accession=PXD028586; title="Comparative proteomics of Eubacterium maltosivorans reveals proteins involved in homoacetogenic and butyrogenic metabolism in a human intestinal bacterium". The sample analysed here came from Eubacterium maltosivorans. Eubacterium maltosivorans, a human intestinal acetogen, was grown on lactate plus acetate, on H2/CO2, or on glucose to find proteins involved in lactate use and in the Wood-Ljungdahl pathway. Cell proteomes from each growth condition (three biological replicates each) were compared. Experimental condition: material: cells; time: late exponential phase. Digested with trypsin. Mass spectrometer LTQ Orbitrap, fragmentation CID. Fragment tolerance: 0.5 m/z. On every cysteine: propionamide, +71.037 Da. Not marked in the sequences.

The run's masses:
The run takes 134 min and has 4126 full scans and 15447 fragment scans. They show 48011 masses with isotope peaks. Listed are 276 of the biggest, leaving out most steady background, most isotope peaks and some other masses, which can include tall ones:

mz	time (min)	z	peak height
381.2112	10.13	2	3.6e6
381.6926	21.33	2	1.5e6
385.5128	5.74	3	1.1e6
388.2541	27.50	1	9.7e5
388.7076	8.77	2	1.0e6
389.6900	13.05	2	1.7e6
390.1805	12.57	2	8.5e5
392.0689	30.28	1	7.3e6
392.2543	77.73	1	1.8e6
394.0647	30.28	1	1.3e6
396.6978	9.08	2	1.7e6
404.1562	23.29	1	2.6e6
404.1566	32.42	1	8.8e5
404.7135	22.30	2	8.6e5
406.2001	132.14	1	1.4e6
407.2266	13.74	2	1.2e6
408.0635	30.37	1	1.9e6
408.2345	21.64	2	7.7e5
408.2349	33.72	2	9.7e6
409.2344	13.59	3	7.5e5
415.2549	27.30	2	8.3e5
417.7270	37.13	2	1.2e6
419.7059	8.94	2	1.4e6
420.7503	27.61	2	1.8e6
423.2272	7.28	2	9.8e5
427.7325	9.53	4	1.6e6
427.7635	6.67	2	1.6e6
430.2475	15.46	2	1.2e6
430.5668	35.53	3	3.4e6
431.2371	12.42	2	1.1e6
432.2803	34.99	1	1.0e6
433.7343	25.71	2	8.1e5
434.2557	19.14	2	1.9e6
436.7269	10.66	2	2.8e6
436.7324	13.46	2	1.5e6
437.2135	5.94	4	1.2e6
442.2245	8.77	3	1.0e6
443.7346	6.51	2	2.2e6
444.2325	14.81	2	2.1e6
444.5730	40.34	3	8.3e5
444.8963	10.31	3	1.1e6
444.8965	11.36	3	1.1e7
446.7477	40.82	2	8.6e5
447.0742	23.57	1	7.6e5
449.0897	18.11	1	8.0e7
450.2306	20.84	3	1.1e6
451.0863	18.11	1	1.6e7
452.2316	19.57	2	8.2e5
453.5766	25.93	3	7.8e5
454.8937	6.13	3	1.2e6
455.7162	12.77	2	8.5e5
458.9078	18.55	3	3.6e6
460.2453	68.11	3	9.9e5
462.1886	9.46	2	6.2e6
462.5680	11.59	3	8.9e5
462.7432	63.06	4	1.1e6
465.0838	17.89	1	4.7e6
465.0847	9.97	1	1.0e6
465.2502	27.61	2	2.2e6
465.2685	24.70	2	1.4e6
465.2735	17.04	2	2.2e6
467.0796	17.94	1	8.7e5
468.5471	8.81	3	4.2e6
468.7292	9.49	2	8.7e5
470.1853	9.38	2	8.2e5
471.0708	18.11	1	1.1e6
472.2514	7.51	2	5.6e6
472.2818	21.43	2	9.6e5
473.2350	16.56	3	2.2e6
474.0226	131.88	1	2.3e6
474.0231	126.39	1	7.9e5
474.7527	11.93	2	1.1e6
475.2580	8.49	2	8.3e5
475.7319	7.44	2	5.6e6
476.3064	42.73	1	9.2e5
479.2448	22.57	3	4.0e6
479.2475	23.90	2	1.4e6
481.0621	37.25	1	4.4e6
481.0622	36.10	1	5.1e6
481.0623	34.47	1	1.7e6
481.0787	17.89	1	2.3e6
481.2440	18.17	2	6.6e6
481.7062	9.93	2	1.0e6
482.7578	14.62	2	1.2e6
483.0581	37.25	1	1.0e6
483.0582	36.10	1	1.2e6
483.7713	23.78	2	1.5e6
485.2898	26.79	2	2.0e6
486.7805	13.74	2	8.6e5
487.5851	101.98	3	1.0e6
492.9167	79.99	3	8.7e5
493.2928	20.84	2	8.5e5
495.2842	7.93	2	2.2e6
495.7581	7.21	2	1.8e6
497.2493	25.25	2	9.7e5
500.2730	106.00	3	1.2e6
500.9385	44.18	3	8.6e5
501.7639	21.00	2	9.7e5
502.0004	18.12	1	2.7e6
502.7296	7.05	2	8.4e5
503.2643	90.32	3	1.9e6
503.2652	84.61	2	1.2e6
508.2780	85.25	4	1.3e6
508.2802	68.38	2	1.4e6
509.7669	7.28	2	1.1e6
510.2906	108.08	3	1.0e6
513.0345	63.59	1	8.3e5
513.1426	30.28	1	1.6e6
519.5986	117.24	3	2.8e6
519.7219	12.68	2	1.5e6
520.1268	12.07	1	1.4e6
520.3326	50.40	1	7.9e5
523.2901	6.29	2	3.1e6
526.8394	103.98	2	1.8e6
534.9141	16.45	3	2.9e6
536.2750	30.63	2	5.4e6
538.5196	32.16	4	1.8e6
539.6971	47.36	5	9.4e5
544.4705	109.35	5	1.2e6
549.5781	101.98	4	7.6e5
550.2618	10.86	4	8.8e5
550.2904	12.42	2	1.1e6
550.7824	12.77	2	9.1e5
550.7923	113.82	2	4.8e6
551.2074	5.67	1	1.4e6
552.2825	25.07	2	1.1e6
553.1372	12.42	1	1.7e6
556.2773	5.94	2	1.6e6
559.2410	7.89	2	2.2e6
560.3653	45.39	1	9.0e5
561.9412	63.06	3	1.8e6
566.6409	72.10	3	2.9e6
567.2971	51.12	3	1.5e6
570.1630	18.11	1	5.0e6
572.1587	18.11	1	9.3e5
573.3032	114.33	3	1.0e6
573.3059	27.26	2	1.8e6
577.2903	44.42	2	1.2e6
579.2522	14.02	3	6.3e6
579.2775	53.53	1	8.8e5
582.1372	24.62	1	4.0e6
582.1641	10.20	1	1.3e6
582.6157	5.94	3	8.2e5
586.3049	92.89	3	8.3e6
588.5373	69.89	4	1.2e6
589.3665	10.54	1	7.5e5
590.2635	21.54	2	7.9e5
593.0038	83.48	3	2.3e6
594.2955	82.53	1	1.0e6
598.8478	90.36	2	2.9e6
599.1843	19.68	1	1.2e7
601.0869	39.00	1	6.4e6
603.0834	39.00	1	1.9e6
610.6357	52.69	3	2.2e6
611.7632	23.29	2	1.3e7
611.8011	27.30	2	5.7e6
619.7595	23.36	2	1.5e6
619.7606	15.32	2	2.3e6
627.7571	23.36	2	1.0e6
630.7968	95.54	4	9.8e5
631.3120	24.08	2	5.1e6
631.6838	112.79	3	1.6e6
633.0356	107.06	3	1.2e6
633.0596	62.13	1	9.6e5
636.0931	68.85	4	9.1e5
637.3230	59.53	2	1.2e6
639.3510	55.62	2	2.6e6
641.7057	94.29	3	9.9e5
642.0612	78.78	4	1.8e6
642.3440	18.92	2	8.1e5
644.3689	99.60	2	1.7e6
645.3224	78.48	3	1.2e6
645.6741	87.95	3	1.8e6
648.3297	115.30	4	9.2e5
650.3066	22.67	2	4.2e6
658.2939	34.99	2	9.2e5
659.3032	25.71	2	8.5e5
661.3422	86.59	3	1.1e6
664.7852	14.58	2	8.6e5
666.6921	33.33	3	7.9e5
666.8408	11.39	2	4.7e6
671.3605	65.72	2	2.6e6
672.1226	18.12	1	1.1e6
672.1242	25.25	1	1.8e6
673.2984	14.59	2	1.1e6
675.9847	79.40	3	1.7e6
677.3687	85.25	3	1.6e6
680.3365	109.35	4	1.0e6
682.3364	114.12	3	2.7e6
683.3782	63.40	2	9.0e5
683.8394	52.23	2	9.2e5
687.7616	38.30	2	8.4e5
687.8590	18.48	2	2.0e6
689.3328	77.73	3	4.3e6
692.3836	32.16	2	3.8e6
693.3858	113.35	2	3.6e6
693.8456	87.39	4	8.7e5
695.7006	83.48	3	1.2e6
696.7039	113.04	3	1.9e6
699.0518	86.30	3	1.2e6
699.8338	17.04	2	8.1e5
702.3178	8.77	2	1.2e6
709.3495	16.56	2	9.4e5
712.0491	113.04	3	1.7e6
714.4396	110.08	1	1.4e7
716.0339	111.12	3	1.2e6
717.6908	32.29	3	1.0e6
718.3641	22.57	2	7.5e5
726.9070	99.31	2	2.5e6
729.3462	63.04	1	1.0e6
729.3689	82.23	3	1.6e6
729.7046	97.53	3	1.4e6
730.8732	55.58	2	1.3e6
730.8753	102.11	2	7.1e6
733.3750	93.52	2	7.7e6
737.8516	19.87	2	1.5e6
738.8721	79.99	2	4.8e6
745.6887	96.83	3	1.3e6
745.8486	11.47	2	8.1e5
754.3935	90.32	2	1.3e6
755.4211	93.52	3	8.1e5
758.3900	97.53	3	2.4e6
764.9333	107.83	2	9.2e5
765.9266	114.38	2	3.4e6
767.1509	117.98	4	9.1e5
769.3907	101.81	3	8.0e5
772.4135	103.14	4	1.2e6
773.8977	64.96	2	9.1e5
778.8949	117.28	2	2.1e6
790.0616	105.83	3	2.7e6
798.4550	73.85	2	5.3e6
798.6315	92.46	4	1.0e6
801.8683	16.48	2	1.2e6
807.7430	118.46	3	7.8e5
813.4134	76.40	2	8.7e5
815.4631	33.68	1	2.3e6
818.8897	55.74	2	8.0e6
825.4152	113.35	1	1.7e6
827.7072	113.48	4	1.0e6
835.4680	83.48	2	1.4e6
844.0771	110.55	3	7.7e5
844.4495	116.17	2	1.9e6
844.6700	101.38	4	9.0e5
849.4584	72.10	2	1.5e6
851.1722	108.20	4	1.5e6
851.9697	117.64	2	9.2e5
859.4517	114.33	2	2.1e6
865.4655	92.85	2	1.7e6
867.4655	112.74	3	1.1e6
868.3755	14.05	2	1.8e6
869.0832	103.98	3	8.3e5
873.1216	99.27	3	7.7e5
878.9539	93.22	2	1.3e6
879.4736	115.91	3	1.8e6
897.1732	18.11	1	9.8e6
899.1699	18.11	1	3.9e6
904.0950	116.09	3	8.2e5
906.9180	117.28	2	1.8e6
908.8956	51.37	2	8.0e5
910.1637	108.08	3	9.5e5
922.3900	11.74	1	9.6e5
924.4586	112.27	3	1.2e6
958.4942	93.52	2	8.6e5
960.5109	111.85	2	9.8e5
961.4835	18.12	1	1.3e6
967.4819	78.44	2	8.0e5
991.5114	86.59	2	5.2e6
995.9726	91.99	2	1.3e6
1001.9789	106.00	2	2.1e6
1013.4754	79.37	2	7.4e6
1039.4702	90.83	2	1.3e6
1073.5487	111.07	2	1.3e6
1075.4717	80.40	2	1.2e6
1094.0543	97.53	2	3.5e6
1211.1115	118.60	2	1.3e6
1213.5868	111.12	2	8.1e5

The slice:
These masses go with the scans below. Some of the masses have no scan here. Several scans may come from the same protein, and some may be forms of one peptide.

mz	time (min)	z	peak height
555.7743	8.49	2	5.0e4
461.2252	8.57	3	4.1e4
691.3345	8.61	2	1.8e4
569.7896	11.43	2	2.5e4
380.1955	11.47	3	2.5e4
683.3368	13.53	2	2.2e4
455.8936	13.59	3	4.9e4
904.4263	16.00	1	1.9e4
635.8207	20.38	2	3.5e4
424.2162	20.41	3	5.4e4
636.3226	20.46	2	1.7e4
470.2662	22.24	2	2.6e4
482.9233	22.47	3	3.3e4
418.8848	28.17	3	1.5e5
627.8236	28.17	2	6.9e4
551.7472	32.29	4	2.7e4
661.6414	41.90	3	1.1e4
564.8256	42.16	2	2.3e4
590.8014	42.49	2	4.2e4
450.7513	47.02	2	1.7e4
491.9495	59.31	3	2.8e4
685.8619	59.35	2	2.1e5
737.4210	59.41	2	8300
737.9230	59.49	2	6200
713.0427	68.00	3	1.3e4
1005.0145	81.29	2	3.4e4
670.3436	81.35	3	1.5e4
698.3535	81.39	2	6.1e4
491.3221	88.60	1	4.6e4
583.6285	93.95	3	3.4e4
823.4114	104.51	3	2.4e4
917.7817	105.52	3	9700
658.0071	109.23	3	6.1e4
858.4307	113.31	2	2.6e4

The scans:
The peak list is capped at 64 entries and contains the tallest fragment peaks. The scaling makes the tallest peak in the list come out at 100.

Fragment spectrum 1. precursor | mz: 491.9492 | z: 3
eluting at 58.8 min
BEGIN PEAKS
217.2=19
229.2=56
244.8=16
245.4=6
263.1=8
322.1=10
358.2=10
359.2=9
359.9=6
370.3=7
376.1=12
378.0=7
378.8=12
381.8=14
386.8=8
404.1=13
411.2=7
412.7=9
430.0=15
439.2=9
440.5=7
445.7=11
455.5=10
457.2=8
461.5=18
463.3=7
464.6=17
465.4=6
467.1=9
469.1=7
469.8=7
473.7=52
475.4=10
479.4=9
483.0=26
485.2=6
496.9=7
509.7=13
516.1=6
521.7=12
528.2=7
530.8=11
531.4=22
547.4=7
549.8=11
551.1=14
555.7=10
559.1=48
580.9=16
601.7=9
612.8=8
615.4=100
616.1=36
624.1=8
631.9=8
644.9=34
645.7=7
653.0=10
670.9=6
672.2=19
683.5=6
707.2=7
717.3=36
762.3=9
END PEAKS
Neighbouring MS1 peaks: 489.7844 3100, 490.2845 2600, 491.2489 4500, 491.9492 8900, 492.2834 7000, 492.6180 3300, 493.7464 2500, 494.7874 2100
What each peak is: 717.3 is y7, 473.7 is y9++, 559.1 is y11++, 672.2 is y13++, 358.2 is b3, 229.2 is y2-NH3
Assignment: MLLGLTKPTSGEVK
Confidence in the match: high, 98%
Source protein: ABC transporter ATP-binding protein (CPZ25_019670, A0A4P9CES2)

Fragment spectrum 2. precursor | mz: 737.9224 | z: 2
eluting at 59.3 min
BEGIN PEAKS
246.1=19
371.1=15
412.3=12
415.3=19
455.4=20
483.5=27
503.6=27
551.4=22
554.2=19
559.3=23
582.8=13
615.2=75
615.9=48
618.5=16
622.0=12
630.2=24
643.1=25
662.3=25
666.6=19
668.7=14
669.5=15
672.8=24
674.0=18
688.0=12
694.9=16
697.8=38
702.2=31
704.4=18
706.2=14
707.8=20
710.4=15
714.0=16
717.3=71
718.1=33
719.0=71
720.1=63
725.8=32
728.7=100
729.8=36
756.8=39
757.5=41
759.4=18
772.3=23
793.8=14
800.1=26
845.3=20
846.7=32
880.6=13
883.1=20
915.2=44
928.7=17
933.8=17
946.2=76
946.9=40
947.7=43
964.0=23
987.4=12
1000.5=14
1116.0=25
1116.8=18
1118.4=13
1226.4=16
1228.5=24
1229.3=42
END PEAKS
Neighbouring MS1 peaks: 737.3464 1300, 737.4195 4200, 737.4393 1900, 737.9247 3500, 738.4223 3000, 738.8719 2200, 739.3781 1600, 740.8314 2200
What each peak is: 246.1 is y2, 717.3 is y7, 845.3 is y8, 946.2 is y9, 1116.8 is y11, 1229.3 is y12, 615.2 is y12++, 415.3 is b4, 757.5 is b7, 1228.5 is b12, 728.7 is parent-H2O++, 718.1 is y7 isotope
Assignment: MLLGLTKPTSGEVK at M+1
Confidence in the match: high, 99%
Source protein: ABC transporter ATP-binding protein (CPZ25_019670, A0A4P9CES2)

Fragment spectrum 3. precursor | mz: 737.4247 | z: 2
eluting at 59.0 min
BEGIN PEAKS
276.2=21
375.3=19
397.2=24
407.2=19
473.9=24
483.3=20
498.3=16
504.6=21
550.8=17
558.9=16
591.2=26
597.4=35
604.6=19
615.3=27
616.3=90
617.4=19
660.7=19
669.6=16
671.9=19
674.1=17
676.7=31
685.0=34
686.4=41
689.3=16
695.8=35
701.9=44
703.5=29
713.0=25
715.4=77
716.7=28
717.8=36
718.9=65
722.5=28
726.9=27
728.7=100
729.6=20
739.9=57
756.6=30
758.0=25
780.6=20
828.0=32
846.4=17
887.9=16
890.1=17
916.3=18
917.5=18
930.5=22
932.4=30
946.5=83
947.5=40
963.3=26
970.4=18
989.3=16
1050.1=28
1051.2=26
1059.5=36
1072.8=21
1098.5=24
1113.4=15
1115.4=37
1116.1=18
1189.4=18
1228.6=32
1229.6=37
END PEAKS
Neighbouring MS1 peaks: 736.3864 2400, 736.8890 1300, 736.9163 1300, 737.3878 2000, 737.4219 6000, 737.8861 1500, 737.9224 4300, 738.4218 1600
Same neutral mass as scan 1, at another charge and at about the same time. The peaks in common include that scan's y9++, y11++ and y13++.
What each peak is: 375.3 is y3, 946.5 is y9, 473.9 is y9++, 1059.5 is y10, 558.9 is y11++, 1229.6 is y12, 671.9 is y13++, 1228.6 is b12, 1098.5 is y11-H2O, 397.2 is b4-H2O, 615.3 is y12++ or b12++, 728.7 is parent-H2O++, 947.5 is y9 isotope
Assignment: MLLGLTKPTSGEVK
Confidence in the match: high, 99%
Source protein: ABC transporter ATP-binding protein (CPZ25_019670, A0A4P9CES2)

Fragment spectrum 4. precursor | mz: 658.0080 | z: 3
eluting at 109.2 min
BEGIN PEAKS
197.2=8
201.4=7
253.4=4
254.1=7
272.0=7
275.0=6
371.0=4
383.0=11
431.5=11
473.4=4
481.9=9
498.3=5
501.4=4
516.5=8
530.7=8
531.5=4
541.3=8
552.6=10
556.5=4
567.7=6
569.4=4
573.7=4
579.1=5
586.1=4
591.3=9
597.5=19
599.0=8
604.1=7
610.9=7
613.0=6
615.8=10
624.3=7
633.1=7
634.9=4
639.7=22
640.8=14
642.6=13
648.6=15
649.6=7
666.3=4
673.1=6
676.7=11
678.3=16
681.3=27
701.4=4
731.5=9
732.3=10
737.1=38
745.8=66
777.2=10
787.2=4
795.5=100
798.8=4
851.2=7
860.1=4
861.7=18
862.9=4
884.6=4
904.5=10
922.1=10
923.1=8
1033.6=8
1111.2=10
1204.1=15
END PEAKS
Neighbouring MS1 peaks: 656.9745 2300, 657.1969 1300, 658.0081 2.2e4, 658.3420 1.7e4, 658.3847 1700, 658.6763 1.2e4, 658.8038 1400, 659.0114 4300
What each peak is: 275.0 is y2, 732.3 is y6, 431.5 is y7++, 615.8 is y10++, 681.3 is y11++, 745.8 is y12++, 795.5 is y13++, 597.5 is y15+++, 254.1 is b3, 383.0 is b4, 481.9 is b5, 1111.2 is b10, 498.3 is y4-H2O, 922.1 is y16-H2O++, 904.5 is b16-H2O++, 737.1 is y12-H2O++ or y12-NH3++
Assignment: (pyro)-QAAEVEMQKIESELKQK
Confidence in the match: high, 99%
Source protein: Toxic anion resistance protein (CPZ25_000255, A0A4P9C3D2)

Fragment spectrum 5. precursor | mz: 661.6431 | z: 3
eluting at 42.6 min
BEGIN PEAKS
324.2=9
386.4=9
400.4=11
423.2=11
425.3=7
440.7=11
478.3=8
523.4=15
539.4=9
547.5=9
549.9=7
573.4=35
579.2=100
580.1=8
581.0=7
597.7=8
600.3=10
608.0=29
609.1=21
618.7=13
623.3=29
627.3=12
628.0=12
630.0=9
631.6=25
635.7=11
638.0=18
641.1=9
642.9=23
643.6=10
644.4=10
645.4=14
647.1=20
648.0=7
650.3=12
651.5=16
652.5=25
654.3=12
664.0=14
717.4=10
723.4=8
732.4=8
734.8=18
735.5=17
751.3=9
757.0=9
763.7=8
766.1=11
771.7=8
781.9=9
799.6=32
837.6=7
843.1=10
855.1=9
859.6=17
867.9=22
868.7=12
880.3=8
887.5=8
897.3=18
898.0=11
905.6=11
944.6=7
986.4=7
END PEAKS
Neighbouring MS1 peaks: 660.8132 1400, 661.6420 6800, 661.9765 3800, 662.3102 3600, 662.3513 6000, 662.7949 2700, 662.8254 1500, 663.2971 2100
What each peak is: 539.4 is y4, 654.3 is y5, 897.3 is y7, 734.8 is y12++, 799.6 is y13++, 867.9 is y14++, 579.2 is y14+++, 608.0 is b10++, 751.3 is y6-H2O
Assignment: TFHESHFSIQDDHNLR
Confidence in the match: high, 99%
Source protein: ABC transporter ATP-binding protein (CPZ25_019670, A0A4P9CES2)

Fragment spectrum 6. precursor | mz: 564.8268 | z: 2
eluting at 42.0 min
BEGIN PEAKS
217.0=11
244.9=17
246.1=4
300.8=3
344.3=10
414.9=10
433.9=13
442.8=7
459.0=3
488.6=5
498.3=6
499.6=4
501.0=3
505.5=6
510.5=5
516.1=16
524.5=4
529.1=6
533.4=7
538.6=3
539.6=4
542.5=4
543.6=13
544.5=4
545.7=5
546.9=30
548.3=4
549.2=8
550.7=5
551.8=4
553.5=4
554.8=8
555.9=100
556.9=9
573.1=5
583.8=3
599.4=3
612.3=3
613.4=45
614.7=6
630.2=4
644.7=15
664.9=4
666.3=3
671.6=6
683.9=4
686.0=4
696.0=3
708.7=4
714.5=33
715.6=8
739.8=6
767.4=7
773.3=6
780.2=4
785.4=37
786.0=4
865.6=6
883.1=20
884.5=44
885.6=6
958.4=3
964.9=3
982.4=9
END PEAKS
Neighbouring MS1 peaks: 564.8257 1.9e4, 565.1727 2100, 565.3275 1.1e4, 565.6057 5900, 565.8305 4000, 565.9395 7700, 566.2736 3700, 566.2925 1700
What each peak is: 613.4 is y7, 714.5 is y8, 785.4 is y9, 884.5 is y10, 244.9 is b2, 344.3 is b3, 414.9 is b4, 516.1 is b5, 573.1 is b6, 630.2 is b7, 883.1 is b10, 982.4 is b11, 767.4 is y9-H2O, 433.9 is y10-H2O++, 498.3 is b5-H2O, 612.3 is b7-H2O, 217.0 is a2, 555.9 is parent-H2O++, 715.6 is y8 isotope, 885.6 is y10 isotope
Assignment: MLVATGGPGVVK
Confidence in the match: high, 99%
Source protein: Aldehyde dehydrogenase EutE (CPZ25_010665, A0A4P9CFU1)

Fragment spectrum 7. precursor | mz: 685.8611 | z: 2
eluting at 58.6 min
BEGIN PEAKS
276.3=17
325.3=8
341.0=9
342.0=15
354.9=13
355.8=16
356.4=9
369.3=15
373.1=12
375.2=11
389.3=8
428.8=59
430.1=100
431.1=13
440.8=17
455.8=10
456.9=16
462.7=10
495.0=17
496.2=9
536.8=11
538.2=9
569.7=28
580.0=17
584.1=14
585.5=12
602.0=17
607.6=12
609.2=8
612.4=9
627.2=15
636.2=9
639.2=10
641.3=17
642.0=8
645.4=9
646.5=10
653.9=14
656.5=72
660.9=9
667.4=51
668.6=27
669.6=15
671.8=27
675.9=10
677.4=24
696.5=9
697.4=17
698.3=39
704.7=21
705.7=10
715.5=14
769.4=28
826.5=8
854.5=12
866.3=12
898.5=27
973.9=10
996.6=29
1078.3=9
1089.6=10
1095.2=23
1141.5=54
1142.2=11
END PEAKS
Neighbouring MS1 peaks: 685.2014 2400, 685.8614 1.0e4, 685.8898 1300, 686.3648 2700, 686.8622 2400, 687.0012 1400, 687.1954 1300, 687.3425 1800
What each peak is: 375.2 is y3, 656.5 is y6, 769.4 is y7, 898.5 is y8, 1141.5 is y10, 996.6 is b9, 584.1 is b5-H2O, 698.3 is b6-NH3, 866.3 is b8-NH3
Assignment: TQNEELPALVEK
Confidence in the match: high, 99%
Source protein: Toxic anion resistance protein (CPZ25_000255, A0A4P9C3D2)

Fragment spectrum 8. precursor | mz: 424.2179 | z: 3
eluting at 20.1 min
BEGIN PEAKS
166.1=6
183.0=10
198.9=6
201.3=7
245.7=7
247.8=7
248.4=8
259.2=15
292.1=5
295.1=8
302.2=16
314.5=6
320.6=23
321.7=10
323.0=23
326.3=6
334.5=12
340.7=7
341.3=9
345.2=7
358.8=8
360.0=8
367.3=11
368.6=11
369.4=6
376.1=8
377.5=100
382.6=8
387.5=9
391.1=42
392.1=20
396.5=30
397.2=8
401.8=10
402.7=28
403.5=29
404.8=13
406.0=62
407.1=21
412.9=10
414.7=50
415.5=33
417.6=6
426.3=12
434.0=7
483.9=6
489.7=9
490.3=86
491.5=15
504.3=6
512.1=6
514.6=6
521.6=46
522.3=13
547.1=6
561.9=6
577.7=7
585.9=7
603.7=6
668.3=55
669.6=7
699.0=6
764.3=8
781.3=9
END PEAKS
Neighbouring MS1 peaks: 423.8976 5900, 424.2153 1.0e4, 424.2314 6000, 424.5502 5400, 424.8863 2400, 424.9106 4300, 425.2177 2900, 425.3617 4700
What each peak is: 248.4 is y2, 377.5 is y3, 490.3 is y4, 302.2 is y5++, 668.3 is b5, 781.3 is b6, 391.1 is b3 or b6++, 491.5 is y4 isotope
Assignment: M(ox)DKNYIIETK
Confidence in the match: high, 99%
Source protein: ABC transporter ATP-binding protein (CPZ25_019670, A0A4P9CES2)

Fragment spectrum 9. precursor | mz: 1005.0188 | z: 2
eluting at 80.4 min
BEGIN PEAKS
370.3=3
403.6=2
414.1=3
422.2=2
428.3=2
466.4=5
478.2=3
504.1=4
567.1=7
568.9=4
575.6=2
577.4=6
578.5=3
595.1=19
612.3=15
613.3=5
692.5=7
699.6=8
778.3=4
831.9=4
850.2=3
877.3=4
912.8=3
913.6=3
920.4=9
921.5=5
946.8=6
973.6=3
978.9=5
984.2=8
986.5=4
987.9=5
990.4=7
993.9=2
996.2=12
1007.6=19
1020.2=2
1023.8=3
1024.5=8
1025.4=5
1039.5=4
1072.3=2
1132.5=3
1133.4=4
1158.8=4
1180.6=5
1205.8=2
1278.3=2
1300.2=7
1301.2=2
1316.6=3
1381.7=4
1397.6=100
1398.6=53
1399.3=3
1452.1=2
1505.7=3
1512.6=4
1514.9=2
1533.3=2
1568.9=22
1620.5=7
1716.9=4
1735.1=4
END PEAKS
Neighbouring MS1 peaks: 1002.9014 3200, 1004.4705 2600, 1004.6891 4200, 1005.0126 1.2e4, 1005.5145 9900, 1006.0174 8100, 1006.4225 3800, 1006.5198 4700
What each peak is: 504.1 is y4, 920.4 is y8, 1132.5 is y10, 1397.6 is y13, 1568.9 is y15, 612.3 is b8, 877.3 is b11, 990.4 is b12, 1505.7 is b17, 595.1 is b8-NH3, 1316.6 is b15-NH3, 1716.9 is b19-NH3, 778.3 is a10, 996.2 is parent-H2O++, 613.3 is b8 isotope, 921.5 is y8 isotope, 1398.6 is y13 isotope
Assignment: AIGAGAGNPPALVDETADIEK
Confidence in the match: high, 99%
Source protein: Aldehyde dehydrogenase EutE (CPZ25_010665, A0A4P9CFU1)

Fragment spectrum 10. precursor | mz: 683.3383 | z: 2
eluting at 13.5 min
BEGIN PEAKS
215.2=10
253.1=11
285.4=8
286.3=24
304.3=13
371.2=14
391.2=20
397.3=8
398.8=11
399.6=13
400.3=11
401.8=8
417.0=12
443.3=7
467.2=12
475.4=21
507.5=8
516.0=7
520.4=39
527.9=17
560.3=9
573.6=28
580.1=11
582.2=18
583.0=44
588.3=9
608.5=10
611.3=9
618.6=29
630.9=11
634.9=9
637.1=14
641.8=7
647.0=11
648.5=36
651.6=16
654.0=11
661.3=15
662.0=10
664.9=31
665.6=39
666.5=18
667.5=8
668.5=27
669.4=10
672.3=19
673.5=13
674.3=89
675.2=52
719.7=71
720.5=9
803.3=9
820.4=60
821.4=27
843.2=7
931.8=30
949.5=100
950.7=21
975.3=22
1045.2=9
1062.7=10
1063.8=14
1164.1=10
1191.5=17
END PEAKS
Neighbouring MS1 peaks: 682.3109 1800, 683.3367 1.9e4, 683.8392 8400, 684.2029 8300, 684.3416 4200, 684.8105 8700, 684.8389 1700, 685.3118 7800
What each peak is: 391.2 is y3, 520.4 is y4, 648.5 is y5, 719.7 is y6, 820.4 is y7, 949.5 is y8, 475.4 is y8++, 975.3 is b9, 1191.5 is b11, 803.3 is y7-NH3, 401.8 is y7-H2O++, 304.3 is y2 or b3, 1062.7 is y9 or b10, 674.3 is parent-H2O++, 720.5 is y6 isotope, 821.4 is y7 isotope, 950.7 is y8 isotope
Assignment: MATIETAKESER
Confidence in the match: high, 99%
Source protein: Toxic anion resistance protein (CPZ25_000255, A0A4P9C3D2)

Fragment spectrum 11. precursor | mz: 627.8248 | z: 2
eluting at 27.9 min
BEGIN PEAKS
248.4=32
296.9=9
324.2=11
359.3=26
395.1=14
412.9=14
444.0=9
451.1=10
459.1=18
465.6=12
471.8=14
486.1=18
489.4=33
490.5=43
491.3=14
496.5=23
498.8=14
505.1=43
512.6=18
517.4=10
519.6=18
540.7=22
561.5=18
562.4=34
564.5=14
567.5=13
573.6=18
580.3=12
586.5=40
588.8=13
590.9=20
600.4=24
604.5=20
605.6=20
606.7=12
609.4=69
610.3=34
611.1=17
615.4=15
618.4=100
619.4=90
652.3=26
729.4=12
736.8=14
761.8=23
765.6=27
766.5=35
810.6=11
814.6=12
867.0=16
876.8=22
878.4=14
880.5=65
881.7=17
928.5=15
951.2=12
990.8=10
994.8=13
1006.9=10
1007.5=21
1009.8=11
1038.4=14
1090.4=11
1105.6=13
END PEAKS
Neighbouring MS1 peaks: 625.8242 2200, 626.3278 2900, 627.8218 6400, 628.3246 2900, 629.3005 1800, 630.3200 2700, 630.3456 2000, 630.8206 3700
Against scan 8, this peptide measures about 16.00 Da lighter. Shared peaks include that scan's y2 and y4. Shifted by that mass: scan 8's b5 to 652.3, b6 to 765.6.
What each peak is: 248.4 is y2, 490.5 is y4, 766.5 is y6, 880.5 is y7, 505.1 is y8++, 562.4 is y9++, 489.4 is b4, 652.3 is b5, 765.6 is b6, 878.4 is b7, 1007.5 is b8, 359.3 is y3-H2O, 618.4 is parent-H2O++
Assignment: MDKNYIIETK
Confidence in the match: high, 99%
Source protein: ABC transporter ATP-binding protein (CPZ25_019670, A0A4P9CES2)

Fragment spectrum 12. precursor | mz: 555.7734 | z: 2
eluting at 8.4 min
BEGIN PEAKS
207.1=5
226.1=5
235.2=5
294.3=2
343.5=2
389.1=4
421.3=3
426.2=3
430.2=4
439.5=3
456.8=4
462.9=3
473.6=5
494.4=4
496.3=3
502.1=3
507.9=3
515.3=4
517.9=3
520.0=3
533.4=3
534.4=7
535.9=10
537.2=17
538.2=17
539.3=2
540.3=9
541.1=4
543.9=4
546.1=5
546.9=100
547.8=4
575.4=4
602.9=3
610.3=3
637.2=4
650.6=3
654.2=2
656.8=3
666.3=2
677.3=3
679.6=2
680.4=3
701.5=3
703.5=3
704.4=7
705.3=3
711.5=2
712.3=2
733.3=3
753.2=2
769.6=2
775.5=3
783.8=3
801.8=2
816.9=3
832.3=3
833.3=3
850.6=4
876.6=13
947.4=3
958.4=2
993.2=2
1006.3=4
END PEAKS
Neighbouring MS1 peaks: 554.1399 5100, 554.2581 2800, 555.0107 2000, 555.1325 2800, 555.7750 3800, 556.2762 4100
What each peak is: 575.4 is y5, 704.4 is y6, 775.5 is y7, 876.6 is y8, 235.2 is b2, 535.9 is b5, 637.2 is b6, 850.6 is b8, 733.3 is b7-H2O, 833.3 is b8-NH3, 207.1 is a2, 546.9 is parent-H2O++, 705.3 is y6 isotope
Assignment: YATAETNVNK
Confidence in the match: high, 99%
Source protein: Toxic anion resistance protein (CPZ25_000255, A0A4P9C3D2)

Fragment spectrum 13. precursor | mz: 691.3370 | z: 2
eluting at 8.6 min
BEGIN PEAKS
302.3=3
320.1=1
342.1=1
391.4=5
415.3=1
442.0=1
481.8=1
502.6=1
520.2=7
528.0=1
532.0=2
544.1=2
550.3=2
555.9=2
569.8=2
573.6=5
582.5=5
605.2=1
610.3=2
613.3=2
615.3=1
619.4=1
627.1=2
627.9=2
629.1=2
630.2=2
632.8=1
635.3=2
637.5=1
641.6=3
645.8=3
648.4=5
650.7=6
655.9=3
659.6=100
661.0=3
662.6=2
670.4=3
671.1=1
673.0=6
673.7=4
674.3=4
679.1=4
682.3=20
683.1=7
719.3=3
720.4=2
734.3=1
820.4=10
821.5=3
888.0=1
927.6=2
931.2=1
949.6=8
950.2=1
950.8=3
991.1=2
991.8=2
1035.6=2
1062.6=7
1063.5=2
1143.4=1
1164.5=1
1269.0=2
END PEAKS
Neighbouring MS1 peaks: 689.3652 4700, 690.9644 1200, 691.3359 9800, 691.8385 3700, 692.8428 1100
Relative to scan 10, the neutral mass is about 16.00 Da heavier. The peaks in common include scan 10's y3, y4, y5, y6, y7 and y8.
What each peak is: 391.4 is y3, 520.2 is y4, 648.4 is y5, 719.3 is y6, 820.4 is y7, 949.6 is y8, 1062.6 is y9, 532.0 is y9++, 582.5 is y10++, 302.3 is b3-H2O, 682.3 is parent-H2O++, 720.4 is y6 isotope, 821.5 is y7 isotope, 1063.5 is y9 isotope
Assignment: M(ox)ATIETAKESER
Confidence in the match: high, 99%
Source protein: Toxic anion resistance protein (CPZ25_000255, A0A4P9C3D2)

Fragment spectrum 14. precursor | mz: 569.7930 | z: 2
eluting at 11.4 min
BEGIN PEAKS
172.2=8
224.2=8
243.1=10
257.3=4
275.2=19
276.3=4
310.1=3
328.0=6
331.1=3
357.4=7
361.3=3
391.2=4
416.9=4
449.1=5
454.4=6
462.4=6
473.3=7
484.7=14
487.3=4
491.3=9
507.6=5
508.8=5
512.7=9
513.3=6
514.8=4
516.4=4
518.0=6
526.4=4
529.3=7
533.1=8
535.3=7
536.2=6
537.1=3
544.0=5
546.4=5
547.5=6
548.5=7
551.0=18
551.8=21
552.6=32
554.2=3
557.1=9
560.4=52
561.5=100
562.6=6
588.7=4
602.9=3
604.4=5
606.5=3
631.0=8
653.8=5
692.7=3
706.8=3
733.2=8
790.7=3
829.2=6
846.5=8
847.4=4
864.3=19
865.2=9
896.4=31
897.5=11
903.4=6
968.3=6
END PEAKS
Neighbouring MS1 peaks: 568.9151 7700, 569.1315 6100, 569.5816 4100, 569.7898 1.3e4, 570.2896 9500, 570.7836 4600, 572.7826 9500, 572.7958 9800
What each peak is: 275.2 is y2, 491.3 is y4, 604.4 is y5, 733.2 is y6, 896.4 is y7, 484.7 is y8++, 512.7 is y9++, 172.2 is b2, 243.1 is b3, 535.3 is b5, 864.3 is b8, 257.3 is y2-H2O, 473.3 is y4-H2O, 560.4 is parent-H2O++, 865.2 is b8 isotope, 897.5 is y7 isotope
Assignment: NGAYEITDKK
Confidence in the match: fairly high, 95%
Source protein: Aldehyde dehydrogenase EutE (CPZ25_010665, A0A4P9CFU1)

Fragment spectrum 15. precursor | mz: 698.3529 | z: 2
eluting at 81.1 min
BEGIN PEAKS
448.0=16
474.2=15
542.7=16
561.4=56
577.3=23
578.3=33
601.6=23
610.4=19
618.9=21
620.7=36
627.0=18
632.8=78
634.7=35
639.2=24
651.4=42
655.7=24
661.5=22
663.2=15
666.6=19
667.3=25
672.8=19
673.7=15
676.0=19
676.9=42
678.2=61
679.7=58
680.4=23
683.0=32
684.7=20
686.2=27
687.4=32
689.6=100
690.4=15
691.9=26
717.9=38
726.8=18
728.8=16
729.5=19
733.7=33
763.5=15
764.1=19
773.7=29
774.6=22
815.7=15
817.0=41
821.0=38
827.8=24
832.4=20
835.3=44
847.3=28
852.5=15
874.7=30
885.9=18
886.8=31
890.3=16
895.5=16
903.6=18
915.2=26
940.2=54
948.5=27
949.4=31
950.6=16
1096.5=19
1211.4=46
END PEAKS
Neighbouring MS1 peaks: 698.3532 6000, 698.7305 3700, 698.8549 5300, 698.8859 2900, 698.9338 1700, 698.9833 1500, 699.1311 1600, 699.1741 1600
What each peak is: 561.4 is y5, 733.7 is y7, 949.4 is y9, 1096.5 is y10, 1211.4 is y11, 663.2 is b6, 835.3 is b8, 948.5 is b9, 689.6 is parent-H2O++
Assignment: IADFSETALDSVK
Confidence in the match: high, 99%
Source protein: Toxic anion resistance protein (CPZ25_000255, A0A4P9C3D2)

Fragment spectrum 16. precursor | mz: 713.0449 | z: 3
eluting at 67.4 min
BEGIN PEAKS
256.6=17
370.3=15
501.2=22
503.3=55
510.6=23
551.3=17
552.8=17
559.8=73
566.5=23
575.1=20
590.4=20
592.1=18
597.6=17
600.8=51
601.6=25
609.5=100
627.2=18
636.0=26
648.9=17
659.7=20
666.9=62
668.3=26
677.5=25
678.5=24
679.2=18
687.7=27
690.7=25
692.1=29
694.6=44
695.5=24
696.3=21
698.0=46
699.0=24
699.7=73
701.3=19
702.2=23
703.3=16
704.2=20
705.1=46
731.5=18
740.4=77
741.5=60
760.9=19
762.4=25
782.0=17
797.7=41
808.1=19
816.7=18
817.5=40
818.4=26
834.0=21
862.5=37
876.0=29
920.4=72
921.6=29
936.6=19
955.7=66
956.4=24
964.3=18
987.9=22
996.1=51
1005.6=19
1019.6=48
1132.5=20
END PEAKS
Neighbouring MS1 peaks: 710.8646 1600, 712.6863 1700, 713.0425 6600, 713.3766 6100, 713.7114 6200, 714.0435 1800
Compared with scan 9, this peptide measures about 128.09 Da heavier. Recurring here: scan 9's y8 and y10. Moved by the same mass: scan 9's b8 to 740.4 (b9 here), b11 to 1005.6 (b12 here).
What each peak is: 920.4 is y8, 1019.6 is y9, 1132.5 is y10, 699.7 is y13++, 370.3 is b4, 740.4 is b9, 1005.6 is b12, 503.3 is b12++, 559.8 is b13++, 609.5 is b14++, 666.9 is b15++, 731.5 is b16++, 782.0 is b17++, 817.5 is b18++, 996.1 is b21++, 921.6 is y8 isotope
Assignment: KAIGAGAGNPPALVDETADIEK
Confidence in the match: fairly high, 90%
Source protein: Aldehyde dehydrogenase EutE (CPZ25_010665, A0A4P9CFU1)

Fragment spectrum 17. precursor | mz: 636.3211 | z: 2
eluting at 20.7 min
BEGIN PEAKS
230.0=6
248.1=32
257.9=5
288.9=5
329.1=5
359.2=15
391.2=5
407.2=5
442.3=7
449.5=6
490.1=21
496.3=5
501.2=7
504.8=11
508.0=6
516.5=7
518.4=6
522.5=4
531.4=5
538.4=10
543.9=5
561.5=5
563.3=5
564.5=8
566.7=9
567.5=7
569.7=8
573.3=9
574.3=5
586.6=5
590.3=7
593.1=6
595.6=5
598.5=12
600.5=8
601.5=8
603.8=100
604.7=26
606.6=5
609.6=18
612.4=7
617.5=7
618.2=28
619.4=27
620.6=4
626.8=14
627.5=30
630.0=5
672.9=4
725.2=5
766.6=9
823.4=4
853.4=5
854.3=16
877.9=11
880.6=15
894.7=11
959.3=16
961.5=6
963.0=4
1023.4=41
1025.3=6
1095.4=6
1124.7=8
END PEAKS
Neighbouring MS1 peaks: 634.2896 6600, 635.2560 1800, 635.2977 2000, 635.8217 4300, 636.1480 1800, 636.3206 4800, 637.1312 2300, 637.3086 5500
What each peak is: 248.1 is y2, 603.8 is y5, 766.6 is y6, 880.6 is y7, 504.8 is y8++, 391.2 is b3, 894.7 is b7, 1023.4 is b8, 1124.7 is b9, 359.2 is y3-H2O, 626.8 is parent-H2O++, 604.7 is y5 isotope
Assignment: M(ox)DKNYIIETK at M+1
Confidence in the match: high, 99%
Source protein: ABC transporter ATP-binding protein (CPZ25_019670, A0A4P9CES2)

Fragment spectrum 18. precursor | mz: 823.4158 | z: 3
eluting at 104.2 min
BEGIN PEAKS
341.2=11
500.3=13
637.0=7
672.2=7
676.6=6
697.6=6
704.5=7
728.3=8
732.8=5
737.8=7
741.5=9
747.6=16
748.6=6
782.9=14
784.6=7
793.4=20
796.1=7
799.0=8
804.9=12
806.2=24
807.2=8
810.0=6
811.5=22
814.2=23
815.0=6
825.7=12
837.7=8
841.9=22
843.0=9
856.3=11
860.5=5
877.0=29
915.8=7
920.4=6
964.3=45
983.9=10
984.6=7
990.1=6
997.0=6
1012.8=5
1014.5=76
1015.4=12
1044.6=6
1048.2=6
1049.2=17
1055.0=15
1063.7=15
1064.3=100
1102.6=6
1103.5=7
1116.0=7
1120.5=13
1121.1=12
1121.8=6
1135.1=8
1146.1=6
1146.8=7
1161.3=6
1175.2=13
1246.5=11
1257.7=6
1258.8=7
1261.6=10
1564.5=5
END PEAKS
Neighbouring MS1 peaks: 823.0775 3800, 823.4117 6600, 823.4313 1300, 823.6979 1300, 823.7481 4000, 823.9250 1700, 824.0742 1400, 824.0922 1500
What each peak is: 784.6 is y14++, 841.9 is y15++, 877.0 is y16++, 964.3 is y17++, 1014.5 is y18++, 1064.3 is y19++, 1120.5 is y20++, 747.6 is y20+++, 341.2 is b3, 799.0 is b15++, 1161.3 is b21++, 1055.0 is y19-H2O++
Assignment: NLIVTCANPTIEAANEMMVHPK at M+1
Confidence in the match: fairly high, 85%
Source protein: Aldehyde dehydrogenase EutE (CPZ25_010665, A0A4P9CFU1)

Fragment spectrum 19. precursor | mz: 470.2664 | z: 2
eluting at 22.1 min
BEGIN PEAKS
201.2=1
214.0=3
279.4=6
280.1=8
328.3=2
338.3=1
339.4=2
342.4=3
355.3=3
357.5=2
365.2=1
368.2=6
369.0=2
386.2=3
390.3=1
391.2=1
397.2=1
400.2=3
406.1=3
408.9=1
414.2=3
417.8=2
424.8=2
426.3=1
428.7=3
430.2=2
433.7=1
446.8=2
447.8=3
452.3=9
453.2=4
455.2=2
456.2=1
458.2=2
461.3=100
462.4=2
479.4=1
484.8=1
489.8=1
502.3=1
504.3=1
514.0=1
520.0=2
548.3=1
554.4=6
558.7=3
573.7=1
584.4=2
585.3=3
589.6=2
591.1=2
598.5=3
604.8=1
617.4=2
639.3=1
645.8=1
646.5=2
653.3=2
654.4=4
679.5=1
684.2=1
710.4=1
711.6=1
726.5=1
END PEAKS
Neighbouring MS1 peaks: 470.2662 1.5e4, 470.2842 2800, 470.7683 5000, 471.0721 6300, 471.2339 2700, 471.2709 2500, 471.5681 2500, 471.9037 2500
What each peak is: nothing assigned
Assignment: no reliable match

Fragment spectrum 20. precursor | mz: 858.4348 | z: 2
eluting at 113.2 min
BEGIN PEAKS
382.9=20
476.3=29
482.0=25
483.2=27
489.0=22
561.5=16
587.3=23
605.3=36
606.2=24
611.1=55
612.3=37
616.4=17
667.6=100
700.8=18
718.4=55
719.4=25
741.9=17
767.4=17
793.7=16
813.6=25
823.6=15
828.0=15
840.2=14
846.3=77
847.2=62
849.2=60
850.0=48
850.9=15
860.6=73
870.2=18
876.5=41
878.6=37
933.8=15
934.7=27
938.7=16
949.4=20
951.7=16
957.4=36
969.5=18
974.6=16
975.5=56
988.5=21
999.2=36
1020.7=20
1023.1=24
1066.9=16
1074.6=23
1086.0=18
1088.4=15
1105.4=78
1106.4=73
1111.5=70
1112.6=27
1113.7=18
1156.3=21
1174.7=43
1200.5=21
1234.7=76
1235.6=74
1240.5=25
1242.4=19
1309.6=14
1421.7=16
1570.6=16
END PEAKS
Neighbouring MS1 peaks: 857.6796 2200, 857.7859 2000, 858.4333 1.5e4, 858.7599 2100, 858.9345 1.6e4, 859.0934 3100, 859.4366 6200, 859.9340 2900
Compared with scan 4, the neutral mass is about 256.15 Da lighter. Recurring here: scan 4's b10. Shifted by that mass, divided by the ion's charge: scan 4's y6 to 476.3 (y4 here), y13++ to 667.6 (y11++ here).
What each peak is: 476.3 is y4, 605.3 is y5, 718.4 is y6, 846.3 is y7, 974.6 is y8, 1105.4 is y9, 1234.7 is y10, 667.6 is y11++, 767.4 is y13++, 1111.5 is b10, 1240.5 is b11, 587.3 is y5-H2O, 1309.6 is b12-H2O, 849.2 is parent-H2O++, 719.4 is y6 isotope, 1112.6 is b10 isotope, 1235.6 is y10 isotope
Assignment: (pyro)-QAAEVEMQKIESELK
Confidence in the match: high, 99%
Source protein: Toxic anion resistance protein (CPZ25_000255, A0A4P9C3D2)

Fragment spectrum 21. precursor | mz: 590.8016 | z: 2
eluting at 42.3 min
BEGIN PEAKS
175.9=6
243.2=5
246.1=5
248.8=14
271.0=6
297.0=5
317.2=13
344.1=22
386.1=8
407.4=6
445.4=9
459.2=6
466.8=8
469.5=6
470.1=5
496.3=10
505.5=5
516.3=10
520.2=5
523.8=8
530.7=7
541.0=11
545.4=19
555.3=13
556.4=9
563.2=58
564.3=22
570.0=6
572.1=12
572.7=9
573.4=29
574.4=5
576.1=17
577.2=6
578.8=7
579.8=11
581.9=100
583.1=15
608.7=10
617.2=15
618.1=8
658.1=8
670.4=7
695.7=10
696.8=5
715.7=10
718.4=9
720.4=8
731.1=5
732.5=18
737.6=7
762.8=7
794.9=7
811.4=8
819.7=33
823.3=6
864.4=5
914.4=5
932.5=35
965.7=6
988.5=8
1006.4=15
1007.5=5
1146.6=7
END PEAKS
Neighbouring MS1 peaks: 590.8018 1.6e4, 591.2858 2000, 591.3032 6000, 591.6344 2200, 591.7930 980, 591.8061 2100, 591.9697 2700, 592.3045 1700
What each peak is: 246.1 is y2, 317.2 is y3, 445.4 is y4, 516.3 is y5, 617.2 is y6, 732.5 is y7, 819.7 is y8, 932.5 is y9, 466.8 is y9++, 864.4 is b8, 1006.4 is b10, 914.4 is y9-H2O, 344.1 is b3-H2O, 718.4 is b7-H2O, 988.5 is b10-H2O, 581.9 is parent-H2O++, 618.1 is y6 isotope, 1007.5 is b10 isotope
Assignment: FTLSDTAQAAR
Confidence in the match: high, 99%
Source protein: ABC transporter ATP-binding protein (CPZ25_019670, A0A4P9CES2)

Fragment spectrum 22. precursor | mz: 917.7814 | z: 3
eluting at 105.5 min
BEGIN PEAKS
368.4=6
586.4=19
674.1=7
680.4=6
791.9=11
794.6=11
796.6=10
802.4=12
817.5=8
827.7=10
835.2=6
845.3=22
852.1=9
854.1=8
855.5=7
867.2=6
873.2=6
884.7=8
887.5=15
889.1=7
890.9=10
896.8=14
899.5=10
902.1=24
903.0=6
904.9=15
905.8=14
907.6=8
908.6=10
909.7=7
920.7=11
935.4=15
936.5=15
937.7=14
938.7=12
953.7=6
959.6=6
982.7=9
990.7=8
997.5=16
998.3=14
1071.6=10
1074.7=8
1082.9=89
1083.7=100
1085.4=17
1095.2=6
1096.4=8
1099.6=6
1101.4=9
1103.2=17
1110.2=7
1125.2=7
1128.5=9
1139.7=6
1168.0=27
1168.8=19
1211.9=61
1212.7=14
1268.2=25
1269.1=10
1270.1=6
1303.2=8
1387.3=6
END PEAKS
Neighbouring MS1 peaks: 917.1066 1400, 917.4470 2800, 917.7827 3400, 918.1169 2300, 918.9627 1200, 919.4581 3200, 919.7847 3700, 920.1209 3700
What each peak is: 867.2 is y6, 1082.9 is y19++, 1139.7 is y20++, 1168.0 is y21++, 1211.9 is y22++, 1268.2 is y23++
Assignment: SKLSGLPEDAQAANDLAAMCNRFEK at M+1
Confidence in the match: medium, 70%
Also possible: SKLSGLPEDAQAAN(deam)DLAAMCNRFEK [very low, 10%]; SKLSGLPEDAQ(deam)AANDLAAMCNRFEK [very low, 5%]
Either deamidation, or the instrument picked a heavier isotope.
Source protein: Toxic anion resistance protein (CPZ25_000255, A0A4P9C3D2)

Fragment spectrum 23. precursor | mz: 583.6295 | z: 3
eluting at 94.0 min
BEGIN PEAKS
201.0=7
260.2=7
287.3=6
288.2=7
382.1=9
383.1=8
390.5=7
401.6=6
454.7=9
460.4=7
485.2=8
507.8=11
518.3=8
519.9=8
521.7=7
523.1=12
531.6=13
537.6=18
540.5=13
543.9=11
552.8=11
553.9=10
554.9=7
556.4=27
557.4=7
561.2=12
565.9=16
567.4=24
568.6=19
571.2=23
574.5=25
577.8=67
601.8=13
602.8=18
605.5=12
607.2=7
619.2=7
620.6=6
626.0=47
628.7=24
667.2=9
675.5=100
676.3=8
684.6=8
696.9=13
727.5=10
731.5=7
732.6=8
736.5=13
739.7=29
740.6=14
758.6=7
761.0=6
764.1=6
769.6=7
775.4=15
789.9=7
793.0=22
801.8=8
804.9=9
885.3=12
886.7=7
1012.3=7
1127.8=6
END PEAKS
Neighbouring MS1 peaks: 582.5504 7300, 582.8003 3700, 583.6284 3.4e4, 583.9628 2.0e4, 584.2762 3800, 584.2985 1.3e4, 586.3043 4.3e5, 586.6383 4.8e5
What each peak is: 260.2 is y2, 605.5 is y5, 626.0 is y10++, 675.5 is y11++, 736.5 is b13-H2O++, 793.0 is b14-H2O++, 775.4 is b7 or y13++, 577.8 is parent-H2O+++
Assignment: QAAEVEM(ox)QKIESELK
Confidence in the match: high, 99%
Source protein: Toxic anion resistance protein (CPZ25_000255, A0A4P9C3D2)

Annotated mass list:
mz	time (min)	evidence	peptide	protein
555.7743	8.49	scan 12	YATAETNVNK	Toxic anion resistance protein (A0A4P9C3D2)
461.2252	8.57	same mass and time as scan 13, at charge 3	M(ox)ATIETAKESER	Toxic anion resistance protein (A0A4P9C3D2)
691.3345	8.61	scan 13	M(ox)ATIETAKESER	Toxic anion resistance protein (A0A4P9C3D2)
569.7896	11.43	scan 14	NGAYEITDKK	Aldehyde dehydrogenase EutE (A0A4P9CFU1)
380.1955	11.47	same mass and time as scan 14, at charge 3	NGAYEITDKK	Aldehyde dehydrogenase EutE (A0A4P9CFU1)
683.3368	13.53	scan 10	MATIETAKESER	Toxic anion resistance protein (A0A4P9C3D2)
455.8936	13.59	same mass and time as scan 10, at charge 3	MATIETAKESER	Toxic anion resistance protein (A0A4P9C3D2)
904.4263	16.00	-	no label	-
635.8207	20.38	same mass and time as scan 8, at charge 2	M(ox)DKNYIIETK	ABC transporter ATP-binding protein (A0A4P9CES2)
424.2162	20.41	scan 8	M(ox)DKNYIIETK	ABC transporter ATP-binding protein (A0A4P9CES2)
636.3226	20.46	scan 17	M(ox)DKNYIIETK at M+1	ABC transporter ATP-binding protein (A0A4P9CES2)
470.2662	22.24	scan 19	no label	-
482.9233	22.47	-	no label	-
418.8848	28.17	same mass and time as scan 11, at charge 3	MDKNYIIETK	ABC transporter ATP-binding protein (A0A4P9CES2)
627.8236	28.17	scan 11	MDKNYIIETK	ABC transporter ATP-binding protein (A0A4P9CES2)
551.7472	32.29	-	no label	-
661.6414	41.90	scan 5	TFHESHFSIQDDHNLR	ABC transporter ATP-binding protein (A0A4P9CES2)
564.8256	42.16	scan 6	MLVATGGPGVVK	Aldehyde dehydrogenase EutE (A0A4P9CFU1)
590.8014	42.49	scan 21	FTLSDTAQAAR	ABC transporter ATP-binding protein (A0A4P9CES2)
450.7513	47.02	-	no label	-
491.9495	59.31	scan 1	MLLGLTKPTSGEVK	ABC transporter ATP-binding protein (A0A4P9CES2)
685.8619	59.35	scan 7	TQNEELPALVEK	Toxic anion resistance protein (A0A4P9C3D2)
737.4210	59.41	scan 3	MLLGLTKPTSGEVK	ABC transporter ATP-binding protein (A0A4P9CES2)
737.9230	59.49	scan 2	MLLGLTKPTSGEVK at M+1	ABC transporter ATP-binding protein (A0A4P9CES2)
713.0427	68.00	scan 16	KAIGAGAGNPPALVDETADIEK	Aldehyde dehydrogenase EutE (A0A4P9CFU1)
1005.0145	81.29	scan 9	AIGAGAGNPPALVDETADIEK	Aldehyde dehydrogenase EutE (A0A4P9CFU1)
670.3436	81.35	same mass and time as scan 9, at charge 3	AIGAGAGNPPALVDETADIEK	Aldehyde dehydrogenase EutE (A0A4P9CFU1)
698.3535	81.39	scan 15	IADFSETALDSVK	Toxic anion resistance protein (A0A4P9C3D2)
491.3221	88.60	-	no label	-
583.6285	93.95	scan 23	QAAEVEM(ox)QKIESELK	Toxic anion resistance protein (A0A4P9C3D2)
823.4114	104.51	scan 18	NLIVTCANPTIEAANEMMVHPK at M+1	Aldehyde dehydrogenase EutE (A0A4P9CFU1)
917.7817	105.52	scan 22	SKLSGLPEDAQAANDLAAMCNRFEK at M+1 (uncertain)	Toxic anion resistance protein (A0A4P9C3D2)
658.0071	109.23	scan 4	(pyro)-QAAEVEMQKIESELKQK	Toxic anion resistance protein (A0A4P9C3D2)
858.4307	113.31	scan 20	(pyro)-QAAEVEMQKIESELK	Toxic anion resistance protein (A0A4P9C3D2)

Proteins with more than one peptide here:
- Scans 1, 2, 3, 5, 8, 11, 17 and 21: 4 peptides of ABC transporter ATP-binding protein (CPZ25_019670, A0A4P9CES2). These scans cover residues 1-10, 51-64, 232-242 and 247-262 of its 308 residues.
- Scans 4, 7, 10, 12, 13, 15, 20, 22 and 23: 7 peptides of Toxic anion resistance protein (CPZ25_000255, A0A4P9C3D2). These scans cover residues 80-92, 140-149, 196-232, 316-327 and 361-377 of its 383 residues.
- Scans 6, 9, 14, 16 and 18: 5 peptides of Aldehyde dehydrogenase EutE (CPZ25_010665, A0A4P9CFU1). These scans cover residues 193-214, 217-228, 236-257 and 297-306 of its 467 residues.